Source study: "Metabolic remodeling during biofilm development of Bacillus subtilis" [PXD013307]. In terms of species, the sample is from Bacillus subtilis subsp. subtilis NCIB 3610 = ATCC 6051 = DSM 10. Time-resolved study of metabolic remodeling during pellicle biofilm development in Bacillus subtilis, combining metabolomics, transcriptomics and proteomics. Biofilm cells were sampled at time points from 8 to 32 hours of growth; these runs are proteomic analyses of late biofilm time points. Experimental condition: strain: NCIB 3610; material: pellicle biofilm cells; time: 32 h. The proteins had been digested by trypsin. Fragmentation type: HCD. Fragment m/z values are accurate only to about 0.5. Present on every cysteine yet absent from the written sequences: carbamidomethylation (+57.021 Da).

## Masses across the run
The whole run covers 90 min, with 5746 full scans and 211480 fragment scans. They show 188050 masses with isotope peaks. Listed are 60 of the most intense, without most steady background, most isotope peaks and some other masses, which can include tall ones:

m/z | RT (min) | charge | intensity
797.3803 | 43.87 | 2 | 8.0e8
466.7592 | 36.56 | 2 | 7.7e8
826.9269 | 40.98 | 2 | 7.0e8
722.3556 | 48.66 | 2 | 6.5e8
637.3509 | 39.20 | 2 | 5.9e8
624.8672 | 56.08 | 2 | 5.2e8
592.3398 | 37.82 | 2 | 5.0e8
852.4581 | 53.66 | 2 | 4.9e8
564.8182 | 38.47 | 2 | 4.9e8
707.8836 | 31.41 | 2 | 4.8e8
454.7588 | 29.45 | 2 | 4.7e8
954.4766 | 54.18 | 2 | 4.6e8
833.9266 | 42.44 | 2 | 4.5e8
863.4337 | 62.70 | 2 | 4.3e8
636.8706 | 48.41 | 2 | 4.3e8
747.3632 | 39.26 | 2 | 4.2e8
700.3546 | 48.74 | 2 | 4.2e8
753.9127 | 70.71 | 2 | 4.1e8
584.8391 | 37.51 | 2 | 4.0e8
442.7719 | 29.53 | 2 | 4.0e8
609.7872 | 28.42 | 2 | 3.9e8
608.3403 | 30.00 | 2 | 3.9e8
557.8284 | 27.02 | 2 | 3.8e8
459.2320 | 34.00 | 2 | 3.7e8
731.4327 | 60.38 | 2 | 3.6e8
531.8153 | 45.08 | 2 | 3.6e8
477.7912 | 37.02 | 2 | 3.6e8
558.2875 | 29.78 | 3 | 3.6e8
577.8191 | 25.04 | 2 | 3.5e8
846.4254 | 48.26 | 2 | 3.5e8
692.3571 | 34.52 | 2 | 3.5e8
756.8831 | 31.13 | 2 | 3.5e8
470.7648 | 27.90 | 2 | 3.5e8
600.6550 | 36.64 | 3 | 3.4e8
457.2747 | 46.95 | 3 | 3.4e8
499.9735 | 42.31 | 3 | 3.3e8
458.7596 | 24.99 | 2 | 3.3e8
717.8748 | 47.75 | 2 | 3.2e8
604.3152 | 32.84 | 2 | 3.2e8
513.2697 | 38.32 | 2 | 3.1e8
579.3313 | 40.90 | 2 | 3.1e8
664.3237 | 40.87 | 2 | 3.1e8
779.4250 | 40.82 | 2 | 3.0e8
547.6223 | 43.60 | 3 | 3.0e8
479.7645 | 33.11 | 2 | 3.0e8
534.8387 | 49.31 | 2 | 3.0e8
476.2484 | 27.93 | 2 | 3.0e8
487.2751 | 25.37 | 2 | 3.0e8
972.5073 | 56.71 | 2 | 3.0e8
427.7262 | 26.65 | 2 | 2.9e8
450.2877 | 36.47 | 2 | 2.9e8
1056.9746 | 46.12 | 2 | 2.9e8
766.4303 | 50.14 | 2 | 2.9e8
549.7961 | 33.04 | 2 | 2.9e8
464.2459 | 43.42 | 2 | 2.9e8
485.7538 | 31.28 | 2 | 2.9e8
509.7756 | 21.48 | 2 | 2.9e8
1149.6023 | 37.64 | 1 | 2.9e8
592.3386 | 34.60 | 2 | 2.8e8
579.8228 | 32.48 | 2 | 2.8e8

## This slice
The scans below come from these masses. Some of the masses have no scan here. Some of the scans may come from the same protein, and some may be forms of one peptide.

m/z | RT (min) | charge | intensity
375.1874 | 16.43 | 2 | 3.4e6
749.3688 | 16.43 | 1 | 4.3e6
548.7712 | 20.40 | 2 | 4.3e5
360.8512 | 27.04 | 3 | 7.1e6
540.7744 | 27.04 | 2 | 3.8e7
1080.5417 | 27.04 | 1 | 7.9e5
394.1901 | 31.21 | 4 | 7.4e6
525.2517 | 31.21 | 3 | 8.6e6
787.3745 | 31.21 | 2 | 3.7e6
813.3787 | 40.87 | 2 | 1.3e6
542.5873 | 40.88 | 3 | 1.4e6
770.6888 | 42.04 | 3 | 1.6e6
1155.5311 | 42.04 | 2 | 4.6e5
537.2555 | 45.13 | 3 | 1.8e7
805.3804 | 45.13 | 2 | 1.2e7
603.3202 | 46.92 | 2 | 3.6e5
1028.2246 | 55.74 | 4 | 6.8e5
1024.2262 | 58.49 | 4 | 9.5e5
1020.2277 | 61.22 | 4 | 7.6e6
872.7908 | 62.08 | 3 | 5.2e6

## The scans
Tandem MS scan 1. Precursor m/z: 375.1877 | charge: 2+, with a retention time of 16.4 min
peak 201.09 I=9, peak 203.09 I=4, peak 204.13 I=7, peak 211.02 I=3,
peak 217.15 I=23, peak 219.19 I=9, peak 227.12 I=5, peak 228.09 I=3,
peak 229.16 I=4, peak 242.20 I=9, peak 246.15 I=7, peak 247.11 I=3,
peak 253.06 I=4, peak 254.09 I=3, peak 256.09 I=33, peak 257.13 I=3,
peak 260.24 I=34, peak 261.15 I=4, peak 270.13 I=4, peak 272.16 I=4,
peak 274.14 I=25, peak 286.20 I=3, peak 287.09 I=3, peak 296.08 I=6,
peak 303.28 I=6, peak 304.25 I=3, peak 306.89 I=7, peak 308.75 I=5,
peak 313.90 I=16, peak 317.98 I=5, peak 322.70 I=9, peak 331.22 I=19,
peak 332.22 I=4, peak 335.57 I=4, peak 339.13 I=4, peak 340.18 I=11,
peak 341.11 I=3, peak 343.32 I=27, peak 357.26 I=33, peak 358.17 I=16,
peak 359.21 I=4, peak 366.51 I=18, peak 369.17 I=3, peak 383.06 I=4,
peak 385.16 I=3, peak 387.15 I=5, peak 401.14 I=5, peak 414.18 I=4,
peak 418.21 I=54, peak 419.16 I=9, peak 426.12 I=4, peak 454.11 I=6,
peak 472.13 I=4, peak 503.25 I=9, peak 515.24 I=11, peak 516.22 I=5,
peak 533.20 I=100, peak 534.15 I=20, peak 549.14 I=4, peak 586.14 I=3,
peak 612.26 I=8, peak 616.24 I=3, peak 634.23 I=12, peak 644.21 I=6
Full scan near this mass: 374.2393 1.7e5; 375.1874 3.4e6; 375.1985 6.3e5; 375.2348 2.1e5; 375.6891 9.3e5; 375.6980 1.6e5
Fragment annotation:
533.20: y5
418.21: y4
260.24: y2
217.15: b2
534.15: y5 iso1
331.22: y3
366.51: prec-H2O++
634.23: y6
515.24: y5-H2O
242.20: y2-H2O
472.13: b5-H2O
Candidate sequences:
1. DTDSALK	0.99

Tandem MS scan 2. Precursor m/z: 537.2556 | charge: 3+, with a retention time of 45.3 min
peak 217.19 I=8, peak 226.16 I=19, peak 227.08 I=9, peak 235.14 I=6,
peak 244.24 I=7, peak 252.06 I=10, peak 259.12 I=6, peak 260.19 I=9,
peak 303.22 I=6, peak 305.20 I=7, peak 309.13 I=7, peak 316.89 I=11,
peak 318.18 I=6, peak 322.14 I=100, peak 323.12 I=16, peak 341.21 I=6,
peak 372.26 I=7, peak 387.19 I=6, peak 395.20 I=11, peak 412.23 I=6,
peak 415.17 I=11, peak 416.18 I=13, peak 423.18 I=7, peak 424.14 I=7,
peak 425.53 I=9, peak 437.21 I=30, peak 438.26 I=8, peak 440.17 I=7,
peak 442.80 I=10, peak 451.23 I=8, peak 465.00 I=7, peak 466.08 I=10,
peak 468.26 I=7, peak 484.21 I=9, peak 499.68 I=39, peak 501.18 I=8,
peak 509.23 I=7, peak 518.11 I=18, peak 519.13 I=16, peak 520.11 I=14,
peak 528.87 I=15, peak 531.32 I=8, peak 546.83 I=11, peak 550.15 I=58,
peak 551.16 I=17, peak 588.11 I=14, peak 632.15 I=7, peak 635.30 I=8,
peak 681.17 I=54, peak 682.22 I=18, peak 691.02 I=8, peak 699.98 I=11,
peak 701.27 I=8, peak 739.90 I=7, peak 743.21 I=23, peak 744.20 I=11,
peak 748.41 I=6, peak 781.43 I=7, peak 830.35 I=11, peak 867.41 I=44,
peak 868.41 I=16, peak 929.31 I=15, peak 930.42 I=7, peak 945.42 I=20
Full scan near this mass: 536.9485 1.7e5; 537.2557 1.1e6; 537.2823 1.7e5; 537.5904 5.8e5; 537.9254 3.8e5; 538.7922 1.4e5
Fragment annotation:
322.14: y2
550.15: y4
681.17: y5
867.41: y6
437.21: y3
743.21: b6
682.22: y5 iso1
518.11: b4
551.16: y4 iso1
868.41: y6 iso1
929.31: b7
546.83: y8++
744.20: b6 iso1
438.26: y3 iso1
501.18: b4-NH3
739.90: y11++
372.26: b6++
930.42: b7 iso1
341.21: y5++
Candidate sequences:
1. MKEEPQWMLDFR	0.99

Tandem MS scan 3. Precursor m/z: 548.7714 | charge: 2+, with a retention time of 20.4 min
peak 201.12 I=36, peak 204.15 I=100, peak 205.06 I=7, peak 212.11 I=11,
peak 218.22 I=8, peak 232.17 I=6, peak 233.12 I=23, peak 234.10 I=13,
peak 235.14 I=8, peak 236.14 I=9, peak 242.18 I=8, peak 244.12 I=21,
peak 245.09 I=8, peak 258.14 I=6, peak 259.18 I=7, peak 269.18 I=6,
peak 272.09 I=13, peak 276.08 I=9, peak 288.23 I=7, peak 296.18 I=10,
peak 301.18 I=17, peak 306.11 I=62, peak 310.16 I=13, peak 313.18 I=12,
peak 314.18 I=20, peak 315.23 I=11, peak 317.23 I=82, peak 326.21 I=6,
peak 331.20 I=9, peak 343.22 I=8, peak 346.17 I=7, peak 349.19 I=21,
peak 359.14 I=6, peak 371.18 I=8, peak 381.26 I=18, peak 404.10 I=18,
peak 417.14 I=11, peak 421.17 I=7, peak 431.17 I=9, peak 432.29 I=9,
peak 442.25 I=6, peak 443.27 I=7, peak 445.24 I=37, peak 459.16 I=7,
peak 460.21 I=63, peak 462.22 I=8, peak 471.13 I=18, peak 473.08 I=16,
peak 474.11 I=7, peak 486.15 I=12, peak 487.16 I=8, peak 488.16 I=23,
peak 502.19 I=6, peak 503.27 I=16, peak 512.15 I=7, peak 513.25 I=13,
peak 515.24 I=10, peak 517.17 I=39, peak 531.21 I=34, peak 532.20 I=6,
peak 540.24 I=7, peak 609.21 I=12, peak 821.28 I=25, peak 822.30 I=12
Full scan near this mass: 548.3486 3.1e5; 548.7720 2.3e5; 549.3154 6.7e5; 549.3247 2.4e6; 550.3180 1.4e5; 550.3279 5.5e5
Fragment annotation:
821.28: y7
488.16: b4
471.13: b4-NH3
310.16: y2
822.30: y7 iso1
609.21: y5
276.08: b2
421.17: y3-H2O
259.18: b2-NH3
258.14: b2-H2O
Candidate sequences:
1. KM[Oxidation]PDIGEYK	0.90

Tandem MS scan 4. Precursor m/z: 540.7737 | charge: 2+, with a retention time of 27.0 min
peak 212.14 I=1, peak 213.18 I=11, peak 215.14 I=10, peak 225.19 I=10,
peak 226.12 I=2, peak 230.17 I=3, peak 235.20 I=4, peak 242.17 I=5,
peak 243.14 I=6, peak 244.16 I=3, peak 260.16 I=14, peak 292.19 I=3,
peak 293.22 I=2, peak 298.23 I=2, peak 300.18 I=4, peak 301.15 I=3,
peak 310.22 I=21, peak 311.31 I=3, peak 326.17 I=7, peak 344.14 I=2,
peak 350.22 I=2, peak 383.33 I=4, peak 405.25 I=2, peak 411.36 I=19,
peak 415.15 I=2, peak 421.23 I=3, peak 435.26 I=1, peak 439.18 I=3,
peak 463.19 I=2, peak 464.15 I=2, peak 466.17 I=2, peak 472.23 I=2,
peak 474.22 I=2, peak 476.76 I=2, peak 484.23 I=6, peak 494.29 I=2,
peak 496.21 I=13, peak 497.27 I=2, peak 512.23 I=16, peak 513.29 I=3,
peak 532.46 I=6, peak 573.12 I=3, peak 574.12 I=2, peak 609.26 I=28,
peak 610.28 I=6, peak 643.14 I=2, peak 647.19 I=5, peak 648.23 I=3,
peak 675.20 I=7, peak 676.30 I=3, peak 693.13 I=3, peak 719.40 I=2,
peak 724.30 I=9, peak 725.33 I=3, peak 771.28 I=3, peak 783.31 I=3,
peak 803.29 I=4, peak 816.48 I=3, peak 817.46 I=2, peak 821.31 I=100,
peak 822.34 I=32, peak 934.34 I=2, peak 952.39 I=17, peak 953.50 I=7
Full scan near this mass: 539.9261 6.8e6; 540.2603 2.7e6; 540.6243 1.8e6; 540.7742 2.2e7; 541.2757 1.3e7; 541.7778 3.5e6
Relative to scan 3, this peptide measures about 16.00 Da lighter. Shared peaks include scan 3's y2, y5 and y7. Shifted by that mass: scan 3's b2 to 260.16.
Fragment annotation:
821.31: y7
822.34: y7 iso1
609.26: y5
310.22: y2
411.36: y7++
952.39: y8
260.16: b2
496.21: y4
724.30: y6
953.50: y8 iso1
243.14: b2-NH3
610.28: y5 iso1
242.17: b2-H2O
803.29: y7-H2O
771.28: b7
439.18: y3
292.19: y2-H2O
421.23: y3-H2O
725.33: y6 iso1
476.76: y8++
497.27: y4 iso1
Candidate sequences:
1. KMPDIGEYK	0.99

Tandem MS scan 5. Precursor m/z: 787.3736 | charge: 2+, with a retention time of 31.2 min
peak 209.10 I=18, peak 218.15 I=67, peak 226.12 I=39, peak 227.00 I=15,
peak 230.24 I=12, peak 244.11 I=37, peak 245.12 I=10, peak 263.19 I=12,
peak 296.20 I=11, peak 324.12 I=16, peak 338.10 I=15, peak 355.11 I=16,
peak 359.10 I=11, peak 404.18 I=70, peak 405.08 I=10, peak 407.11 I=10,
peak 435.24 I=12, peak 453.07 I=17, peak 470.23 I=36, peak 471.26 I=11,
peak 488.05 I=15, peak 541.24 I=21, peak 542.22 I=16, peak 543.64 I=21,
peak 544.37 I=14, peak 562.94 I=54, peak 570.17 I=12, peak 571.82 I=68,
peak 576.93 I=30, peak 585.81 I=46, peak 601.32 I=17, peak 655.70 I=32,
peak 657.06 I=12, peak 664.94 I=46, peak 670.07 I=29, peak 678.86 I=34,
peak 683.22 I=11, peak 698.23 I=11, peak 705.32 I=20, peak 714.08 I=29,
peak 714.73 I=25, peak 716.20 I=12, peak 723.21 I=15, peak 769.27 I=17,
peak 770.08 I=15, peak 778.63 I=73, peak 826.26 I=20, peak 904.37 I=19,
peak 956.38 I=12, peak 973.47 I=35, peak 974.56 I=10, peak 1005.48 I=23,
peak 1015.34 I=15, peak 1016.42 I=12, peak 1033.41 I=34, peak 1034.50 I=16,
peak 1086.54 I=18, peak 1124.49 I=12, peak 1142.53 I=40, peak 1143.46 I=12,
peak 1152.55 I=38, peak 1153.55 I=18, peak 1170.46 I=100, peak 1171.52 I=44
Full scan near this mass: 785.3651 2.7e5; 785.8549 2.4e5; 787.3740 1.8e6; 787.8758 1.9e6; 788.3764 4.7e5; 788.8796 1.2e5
Fragment annotation:
1170.46: b9
778.63: prec-H2O++
404.18: y3
218.15: y2
585.81: b9++
1171.52: b9 iso1
226.12: b2-H2O
244.11: b2
973.47: y7
678.86: b10++
1033.41: b8
541.24: y4
826.26: y6
904.37: b7
1086.54: y8
601.32: b5 or y9++
355.11: b3-H2O
1034.50: b8 iso1
1015.34: b8-H2O
488.05: b4
956.38: y7-NH3
405.08: y3 iso1
974.56: y7 iso1
Candidate sequences:
1. ENEDIFREHWAK	0.99

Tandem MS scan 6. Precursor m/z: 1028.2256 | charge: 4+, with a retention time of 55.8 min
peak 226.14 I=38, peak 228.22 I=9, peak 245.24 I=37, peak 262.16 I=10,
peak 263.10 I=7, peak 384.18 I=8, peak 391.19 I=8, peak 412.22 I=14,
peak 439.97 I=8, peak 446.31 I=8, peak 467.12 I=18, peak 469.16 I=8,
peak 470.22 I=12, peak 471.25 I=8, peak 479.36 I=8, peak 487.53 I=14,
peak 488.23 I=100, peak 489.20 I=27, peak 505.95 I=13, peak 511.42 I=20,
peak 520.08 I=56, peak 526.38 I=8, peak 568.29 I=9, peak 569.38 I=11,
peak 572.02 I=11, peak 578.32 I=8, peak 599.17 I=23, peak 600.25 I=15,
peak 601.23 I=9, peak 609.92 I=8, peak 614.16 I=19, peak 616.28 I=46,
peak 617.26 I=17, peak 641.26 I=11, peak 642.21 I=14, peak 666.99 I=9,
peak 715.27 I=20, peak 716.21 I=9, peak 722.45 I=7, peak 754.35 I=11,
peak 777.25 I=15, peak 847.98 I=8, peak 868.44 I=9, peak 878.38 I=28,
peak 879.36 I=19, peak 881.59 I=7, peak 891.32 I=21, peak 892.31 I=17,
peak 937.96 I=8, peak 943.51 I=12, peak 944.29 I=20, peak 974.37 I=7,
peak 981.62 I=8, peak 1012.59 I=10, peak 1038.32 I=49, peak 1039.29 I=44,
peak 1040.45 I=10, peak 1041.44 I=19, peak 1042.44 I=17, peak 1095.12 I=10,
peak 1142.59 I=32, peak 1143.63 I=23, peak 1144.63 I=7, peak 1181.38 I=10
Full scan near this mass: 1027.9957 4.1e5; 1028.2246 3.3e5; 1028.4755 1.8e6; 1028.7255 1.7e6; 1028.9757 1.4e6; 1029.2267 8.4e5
Fragment annotation:
488.23: y4
520.08: b8++
1038.32: b8
616.28: y5
1142.59: y9
878.38: y7
489.20: y4 iso1
1143.63: y9 iso1
891.32: b7
715.27: y6
614.16: b5
1041.44: y8
879.36: y7 iso1
467.12: b4
617.26: y5 iso1
777.25: b6
754.35: b12++
568.29: b9++
716.21: y6 iso1
391.19: y3
446.31: b7++
Candidate sequences:
1. SLEHFYNM[Oxidation]PM[Oxidation]PQWGGDLNSLNFDEITYYVKPSER	0.90

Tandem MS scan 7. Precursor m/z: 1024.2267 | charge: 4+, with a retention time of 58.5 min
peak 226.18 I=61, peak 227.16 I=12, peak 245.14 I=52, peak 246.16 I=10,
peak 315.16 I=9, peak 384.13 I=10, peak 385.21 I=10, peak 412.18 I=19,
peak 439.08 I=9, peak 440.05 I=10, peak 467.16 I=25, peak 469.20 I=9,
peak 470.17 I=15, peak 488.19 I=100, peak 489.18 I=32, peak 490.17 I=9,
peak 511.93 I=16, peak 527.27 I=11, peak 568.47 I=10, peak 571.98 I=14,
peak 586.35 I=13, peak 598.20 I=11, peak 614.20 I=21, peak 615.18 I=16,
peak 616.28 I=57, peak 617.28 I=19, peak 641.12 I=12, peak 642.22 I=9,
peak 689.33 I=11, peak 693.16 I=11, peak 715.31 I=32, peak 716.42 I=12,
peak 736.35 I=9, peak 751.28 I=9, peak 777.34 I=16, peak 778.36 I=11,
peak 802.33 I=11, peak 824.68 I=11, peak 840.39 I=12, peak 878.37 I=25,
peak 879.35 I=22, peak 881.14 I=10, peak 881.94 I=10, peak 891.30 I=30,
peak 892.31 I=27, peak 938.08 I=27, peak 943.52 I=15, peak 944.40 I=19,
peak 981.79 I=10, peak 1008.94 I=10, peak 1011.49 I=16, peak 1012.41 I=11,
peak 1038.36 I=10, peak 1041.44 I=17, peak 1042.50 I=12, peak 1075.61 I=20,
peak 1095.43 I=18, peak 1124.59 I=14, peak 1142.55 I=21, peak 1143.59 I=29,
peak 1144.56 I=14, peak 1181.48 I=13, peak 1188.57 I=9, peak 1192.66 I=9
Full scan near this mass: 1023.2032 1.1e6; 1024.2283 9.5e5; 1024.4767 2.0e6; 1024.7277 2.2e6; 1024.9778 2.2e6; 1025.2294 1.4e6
Relative to scan 6, this peptide measures about 16.00 Da lighter. The peaks in common include scan 6's b7, b8, y4, y5, y6, y7, y8 and y9.
Fragment annotation:
488.19: y4
616.28: y5
489.18: y4 iso1
715.31: y6
891.30: b7
878.37: y7
467.16: b4
1142.55: y9
614.20: b5
617.28: y5 iso1
1041.44: y8
777.34: b6
470.17: y4-H2O
716.42: y6 iso1
1042.50: y8 iso1
1038.36: b8
Candidate sequences:
1. SLEHFYNM[Oxidation]PMPQWGGDLNSLNFDEITYYVKPSER	0.70
2. SLEHFYNMPM[Oxidation]PQWGGDLNSLNFDEITYYVKPSER	0.20

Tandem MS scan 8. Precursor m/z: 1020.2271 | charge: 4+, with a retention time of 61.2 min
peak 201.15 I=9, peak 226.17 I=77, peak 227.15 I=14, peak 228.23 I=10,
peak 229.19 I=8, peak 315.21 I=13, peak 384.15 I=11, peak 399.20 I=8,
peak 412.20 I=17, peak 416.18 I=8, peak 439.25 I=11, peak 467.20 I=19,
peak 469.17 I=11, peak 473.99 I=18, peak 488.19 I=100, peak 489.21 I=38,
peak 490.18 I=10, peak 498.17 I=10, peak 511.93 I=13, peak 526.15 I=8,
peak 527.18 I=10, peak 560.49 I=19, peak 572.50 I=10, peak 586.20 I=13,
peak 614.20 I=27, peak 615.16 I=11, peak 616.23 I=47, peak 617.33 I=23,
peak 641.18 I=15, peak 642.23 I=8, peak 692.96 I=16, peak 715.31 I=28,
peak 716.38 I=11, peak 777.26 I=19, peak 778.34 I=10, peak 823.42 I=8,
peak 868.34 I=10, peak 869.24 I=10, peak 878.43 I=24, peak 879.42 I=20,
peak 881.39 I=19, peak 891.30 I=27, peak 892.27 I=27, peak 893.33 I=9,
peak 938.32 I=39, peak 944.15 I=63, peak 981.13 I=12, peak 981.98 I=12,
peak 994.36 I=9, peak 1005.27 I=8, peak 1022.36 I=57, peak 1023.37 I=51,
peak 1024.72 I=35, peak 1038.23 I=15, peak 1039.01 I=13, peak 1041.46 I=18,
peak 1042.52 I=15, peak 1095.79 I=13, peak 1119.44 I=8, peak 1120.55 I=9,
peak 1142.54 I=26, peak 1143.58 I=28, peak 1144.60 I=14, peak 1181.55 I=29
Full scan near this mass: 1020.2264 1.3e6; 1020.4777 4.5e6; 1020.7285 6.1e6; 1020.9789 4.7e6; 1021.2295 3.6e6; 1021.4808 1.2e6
Relative to scan 6, this peptide measures about 31.99 Da lighter. Shared peaks include scan 6's b6, b7, y4, y5, y6, y7, y8 and y9.
Fragment annotation:
488.19: y4
1022.36: b8
616.23: y5
489.21: y4 iso1
715.31: y6
614.20: b5
891.30: b7
1142.54: y9
878.43: y7
617.33: y5 iso1
467.20: b4
777.26: b6
1041.46: y8
1038.23: y17++
511.93: b8++
586.20: a5
981.13: y16++ or y25-H2O+++
615.16: b5 iso1
716.38: y6 iso1
778.34: b6 iso1
201.15: b2
1119.44: b9
1005.27: b8-NH3
Candidate sequences:
1. SLEHFYNMPMPQWGGDLNSLNFDEITYYVKPSER	0.99

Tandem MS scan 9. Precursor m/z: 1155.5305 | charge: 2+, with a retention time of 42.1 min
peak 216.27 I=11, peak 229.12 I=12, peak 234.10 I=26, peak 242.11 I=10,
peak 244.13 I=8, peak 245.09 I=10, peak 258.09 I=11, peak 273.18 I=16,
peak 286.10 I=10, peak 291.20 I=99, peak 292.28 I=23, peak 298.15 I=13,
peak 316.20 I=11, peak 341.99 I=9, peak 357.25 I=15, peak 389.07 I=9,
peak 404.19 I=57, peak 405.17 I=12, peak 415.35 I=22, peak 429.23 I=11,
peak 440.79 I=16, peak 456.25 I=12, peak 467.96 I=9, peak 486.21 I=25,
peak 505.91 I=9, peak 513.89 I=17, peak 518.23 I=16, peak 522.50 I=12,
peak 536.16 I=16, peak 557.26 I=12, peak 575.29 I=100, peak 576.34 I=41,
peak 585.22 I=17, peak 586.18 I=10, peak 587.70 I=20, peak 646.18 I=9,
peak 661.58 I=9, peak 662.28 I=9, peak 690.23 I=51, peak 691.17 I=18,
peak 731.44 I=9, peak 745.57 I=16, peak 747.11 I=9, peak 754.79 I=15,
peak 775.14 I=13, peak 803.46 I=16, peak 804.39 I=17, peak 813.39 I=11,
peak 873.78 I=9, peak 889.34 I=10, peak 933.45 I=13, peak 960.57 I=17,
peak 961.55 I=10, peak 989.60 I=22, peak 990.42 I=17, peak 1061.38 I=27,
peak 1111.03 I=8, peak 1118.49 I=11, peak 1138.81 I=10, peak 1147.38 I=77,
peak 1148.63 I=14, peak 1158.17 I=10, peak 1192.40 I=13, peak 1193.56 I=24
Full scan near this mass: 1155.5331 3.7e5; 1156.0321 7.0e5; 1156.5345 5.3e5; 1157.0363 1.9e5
Fragment annotation:
575.29: y6
291.20: y3
1147.38: prec-NH3++
404.19: y4
690.23: y7
576.34: y6 iso1
1061.38: b9
234.10: y2
989.60: y9
691.17: y7 iso1
990.42: y9 iso1
960.57: b8
273.18: y3-H2O
518.23: y5
803.46: y8
357.25: b3
1192.40: b10
775.14: b6
557.26: y6-H2O
405.17: y4 iso1
258.09: b2
1118.49: y10
889.34: b7
961.55: b8 iso1
646.18: b5
Candidate sequences:
1. RTVCEENATMEWIDGNIGSK	0.99

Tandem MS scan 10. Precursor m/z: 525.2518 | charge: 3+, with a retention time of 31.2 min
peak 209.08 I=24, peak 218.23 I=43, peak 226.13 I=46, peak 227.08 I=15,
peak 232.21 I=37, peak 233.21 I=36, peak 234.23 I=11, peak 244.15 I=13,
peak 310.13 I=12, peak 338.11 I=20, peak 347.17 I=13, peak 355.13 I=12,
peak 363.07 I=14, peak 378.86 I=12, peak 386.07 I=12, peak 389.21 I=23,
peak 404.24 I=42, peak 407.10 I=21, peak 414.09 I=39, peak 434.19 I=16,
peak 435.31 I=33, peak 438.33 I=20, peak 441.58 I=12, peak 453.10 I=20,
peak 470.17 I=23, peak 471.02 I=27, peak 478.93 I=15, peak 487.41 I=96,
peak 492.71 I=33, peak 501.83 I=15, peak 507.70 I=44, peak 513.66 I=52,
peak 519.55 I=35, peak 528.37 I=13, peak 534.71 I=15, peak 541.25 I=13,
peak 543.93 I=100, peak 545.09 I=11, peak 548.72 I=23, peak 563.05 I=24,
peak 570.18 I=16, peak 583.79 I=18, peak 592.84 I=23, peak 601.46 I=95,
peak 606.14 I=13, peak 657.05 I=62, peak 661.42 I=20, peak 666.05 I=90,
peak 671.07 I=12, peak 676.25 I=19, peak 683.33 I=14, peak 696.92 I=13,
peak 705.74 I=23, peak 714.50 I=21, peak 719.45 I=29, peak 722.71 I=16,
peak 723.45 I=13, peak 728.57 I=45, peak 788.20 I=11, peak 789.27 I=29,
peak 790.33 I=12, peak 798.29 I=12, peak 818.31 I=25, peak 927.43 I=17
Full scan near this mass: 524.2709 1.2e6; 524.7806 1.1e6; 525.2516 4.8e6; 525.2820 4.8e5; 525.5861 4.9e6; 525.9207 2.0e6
Same neutral mass as scan 5, at another charge and at about the same time. The peaks in common include scan 5's b2, y2, y3 and y4.
Fragment annotation:
543.93: y8++
487.41: y7++
601.46: y9++ or b5
666.05: y10++
226.13: b2-H2O
218.23: y2
404.24: y3
414.09: y6++
519.55: prec-H2O+++
470.17: b4-H2O
453.10: b7++ or b10+++
541.25: y4
244.15: b2
355.13: b3-H2O
Candidate sequences:
1. ENEDIFREHWAK	0.99

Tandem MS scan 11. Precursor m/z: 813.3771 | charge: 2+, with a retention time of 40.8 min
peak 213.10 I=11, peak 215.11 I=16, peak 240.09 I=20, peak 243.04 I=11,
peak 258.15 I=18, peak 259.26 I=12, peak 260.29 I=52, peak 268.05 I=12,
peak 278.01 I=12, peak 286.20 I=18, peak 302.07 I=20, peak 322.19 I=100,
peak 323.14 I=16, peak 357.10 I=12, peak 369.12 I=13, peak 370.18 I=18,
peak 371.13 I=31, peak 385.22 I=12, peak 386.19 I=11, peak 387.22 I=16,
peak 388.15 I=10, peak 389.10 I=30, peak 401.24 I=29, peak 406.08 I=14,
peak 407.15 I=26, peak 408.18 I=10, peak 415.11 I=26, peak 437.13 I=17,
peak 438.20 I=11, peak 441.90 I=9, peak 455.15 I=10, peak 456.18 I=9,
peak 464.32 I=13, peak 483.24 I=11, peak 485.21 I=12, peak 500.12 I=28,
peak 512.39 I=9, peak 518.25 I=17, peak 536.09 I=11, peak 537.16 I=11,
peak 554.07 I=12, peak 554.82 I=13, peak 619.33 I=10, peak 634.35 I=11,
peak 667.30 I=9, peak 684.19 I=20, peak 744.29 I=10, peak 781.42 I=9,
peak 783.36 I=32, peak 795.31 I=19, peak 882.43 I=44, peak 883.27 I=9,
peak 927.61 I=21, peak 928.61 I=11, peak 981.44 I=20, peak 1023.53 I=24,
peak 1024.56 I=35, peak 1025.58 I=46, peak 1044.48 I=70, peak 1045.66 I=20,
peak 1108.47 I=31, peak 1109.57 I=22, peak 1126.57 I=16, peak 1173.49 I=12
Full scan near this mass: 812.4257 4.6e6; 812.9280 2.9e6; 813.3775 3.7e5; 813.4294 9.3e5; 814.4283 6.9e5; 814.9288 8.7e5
Compared with scan 2, the neutral mass is about 15.99 Da heavier. Recurring here: scan 2's b4, y2 and y3. Shifted by that mass, divided by the ion's charge: scan 2's y8++ to 554.82.
Fragment annotation:
322.19: y2
260.29: b2
371.13: b3-H2O
1108.47: y8
389.10: b3
500.12: b4-H2O
1109.57: y8 iso1
437.13: y3
518.25: b4
554.82: y8++
243.04: b2-NH3
619.33: y9++
Candidate sequences:
1. MKEEPQWM[Oxidation]LDFR	0.98

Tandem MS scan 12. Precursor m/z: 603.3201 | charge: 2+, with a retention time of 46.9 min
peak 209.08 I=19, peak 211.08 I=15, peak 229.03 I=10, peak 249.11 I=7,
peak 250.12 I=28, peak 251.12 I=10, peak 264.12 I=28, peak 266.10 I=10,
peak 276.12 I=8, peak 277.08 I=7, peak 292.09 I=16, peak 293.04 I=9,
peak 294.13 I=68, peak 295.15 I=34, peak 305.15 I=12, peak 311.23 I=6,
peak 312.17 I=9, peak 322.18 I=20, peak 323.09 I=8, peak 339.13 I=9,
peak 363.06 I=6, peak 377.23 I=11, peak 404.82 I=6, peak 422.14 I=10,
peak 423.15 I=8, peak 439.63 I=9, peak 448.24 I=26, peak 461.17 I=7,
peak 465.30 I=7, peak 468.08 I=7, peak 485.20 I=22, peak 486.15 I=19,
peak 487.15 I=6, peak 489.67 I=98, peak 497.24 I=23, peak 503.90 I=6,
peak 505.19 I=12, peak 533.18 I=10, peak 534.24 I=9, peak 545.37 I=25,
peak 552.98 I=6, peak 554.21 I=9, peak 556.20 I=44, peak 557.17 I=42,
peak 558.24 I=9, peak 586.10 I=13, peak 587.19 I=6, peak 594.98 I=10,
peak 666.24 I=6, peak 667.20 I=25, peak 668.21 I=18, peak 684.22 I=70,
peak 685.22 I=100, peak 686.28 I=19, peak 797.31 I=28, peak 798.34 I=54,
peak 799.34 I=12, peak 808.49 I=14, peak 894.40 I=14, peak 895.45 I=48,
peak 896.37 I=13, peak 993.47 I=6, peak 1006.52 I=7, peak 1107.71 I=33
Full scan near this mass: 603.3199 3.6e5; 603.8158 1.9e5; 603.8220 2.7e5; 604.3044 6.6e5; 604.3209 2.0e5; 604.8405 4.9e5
Fragment annotation:
489.67: y8++
684.22: y5
294.13: b3-H2O
556.20: y4
797.31: y6
667.20: y5-NH3
485.20: y3
322.18: y2
211.08: b2-H2O
894.40: y7
305.15: y2-NH3
229.03: b2
312.17: b3
468.08: y3-NH3
666.24: y5-H2O
Candidate sequences:
1. VET[Dehydrated]PLQAYFR	0.80
2. VE[Dehydrated]TPLQAYFR	0.10

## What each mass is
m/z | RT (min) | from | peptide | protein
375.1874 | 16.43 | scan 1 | DTDSALK | sufB
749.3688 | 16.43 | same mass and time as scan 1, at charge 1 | DTDSALK | sufB
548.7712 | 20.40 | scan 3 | KM[Oxidation]PDIGEYK | sufB
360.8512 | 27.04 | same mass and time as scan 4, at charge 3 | KMPDIGEYK | sufB
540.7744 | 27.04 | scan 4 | KMPDIGEYK | sufB
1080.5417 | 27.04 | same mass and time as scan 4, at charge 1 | KMPDIGEYK | sufB
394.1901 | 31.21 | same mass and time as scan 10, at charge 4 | ENEDIFREHWAK | sufB
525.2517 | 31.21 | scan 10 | ENEDIFREHWAK | sufB
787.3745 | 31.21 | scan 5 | ENEDIFREHWAK | sufB
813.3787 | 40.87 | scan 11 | MKEEPQWM[Oxidation]LDFR | sufB
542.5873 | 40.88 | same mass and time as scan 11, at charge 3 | MKEEPQWM[Oxidation]LDFR | sufB
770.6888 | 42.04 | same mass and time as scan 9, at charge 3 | RTVCEENATMEWIDGNIGSK | sufB
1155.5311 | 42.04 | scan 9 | RTVCEENATMEWIDGNIGSK | sufB
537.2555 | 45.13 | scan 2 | MKEEPQWMLDFR | sufB
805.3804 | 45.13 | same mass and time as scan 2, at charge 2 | MKEEPQWMLDFR | sufB
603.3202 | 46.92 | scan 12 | VET[Dehydrated]PLQAYFR (site uncertain) | sufB
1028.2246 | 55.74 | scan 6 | SLEHFYNM[Oxidation]PM[Oxidation]PQWGGDLNSLNFDEITYYVKPSER | sufB
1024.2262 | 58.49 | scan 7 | SLEHFYNM[Oxidation]PMPQWGGDLNSLNFDEITYYVKPSER (site uncertain) | sufB
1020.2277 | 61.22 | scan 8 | SLEHFYNMPMPQWGGDLNSLNFDEITYYVKPSER | sufB
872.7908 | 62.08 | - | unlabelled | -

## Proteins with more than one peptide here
- Scans 1, 2, 3, 4, 5, 6, 7, 8, 9, 10, 11 and 12: 7 peptides of Iron-sulfur cluster assembly protein SufB (sufB, O32162). These scans cover residues 4-12, 40-51, 54-87, 145-163, 194-203 and 275-294 of its 465 residues.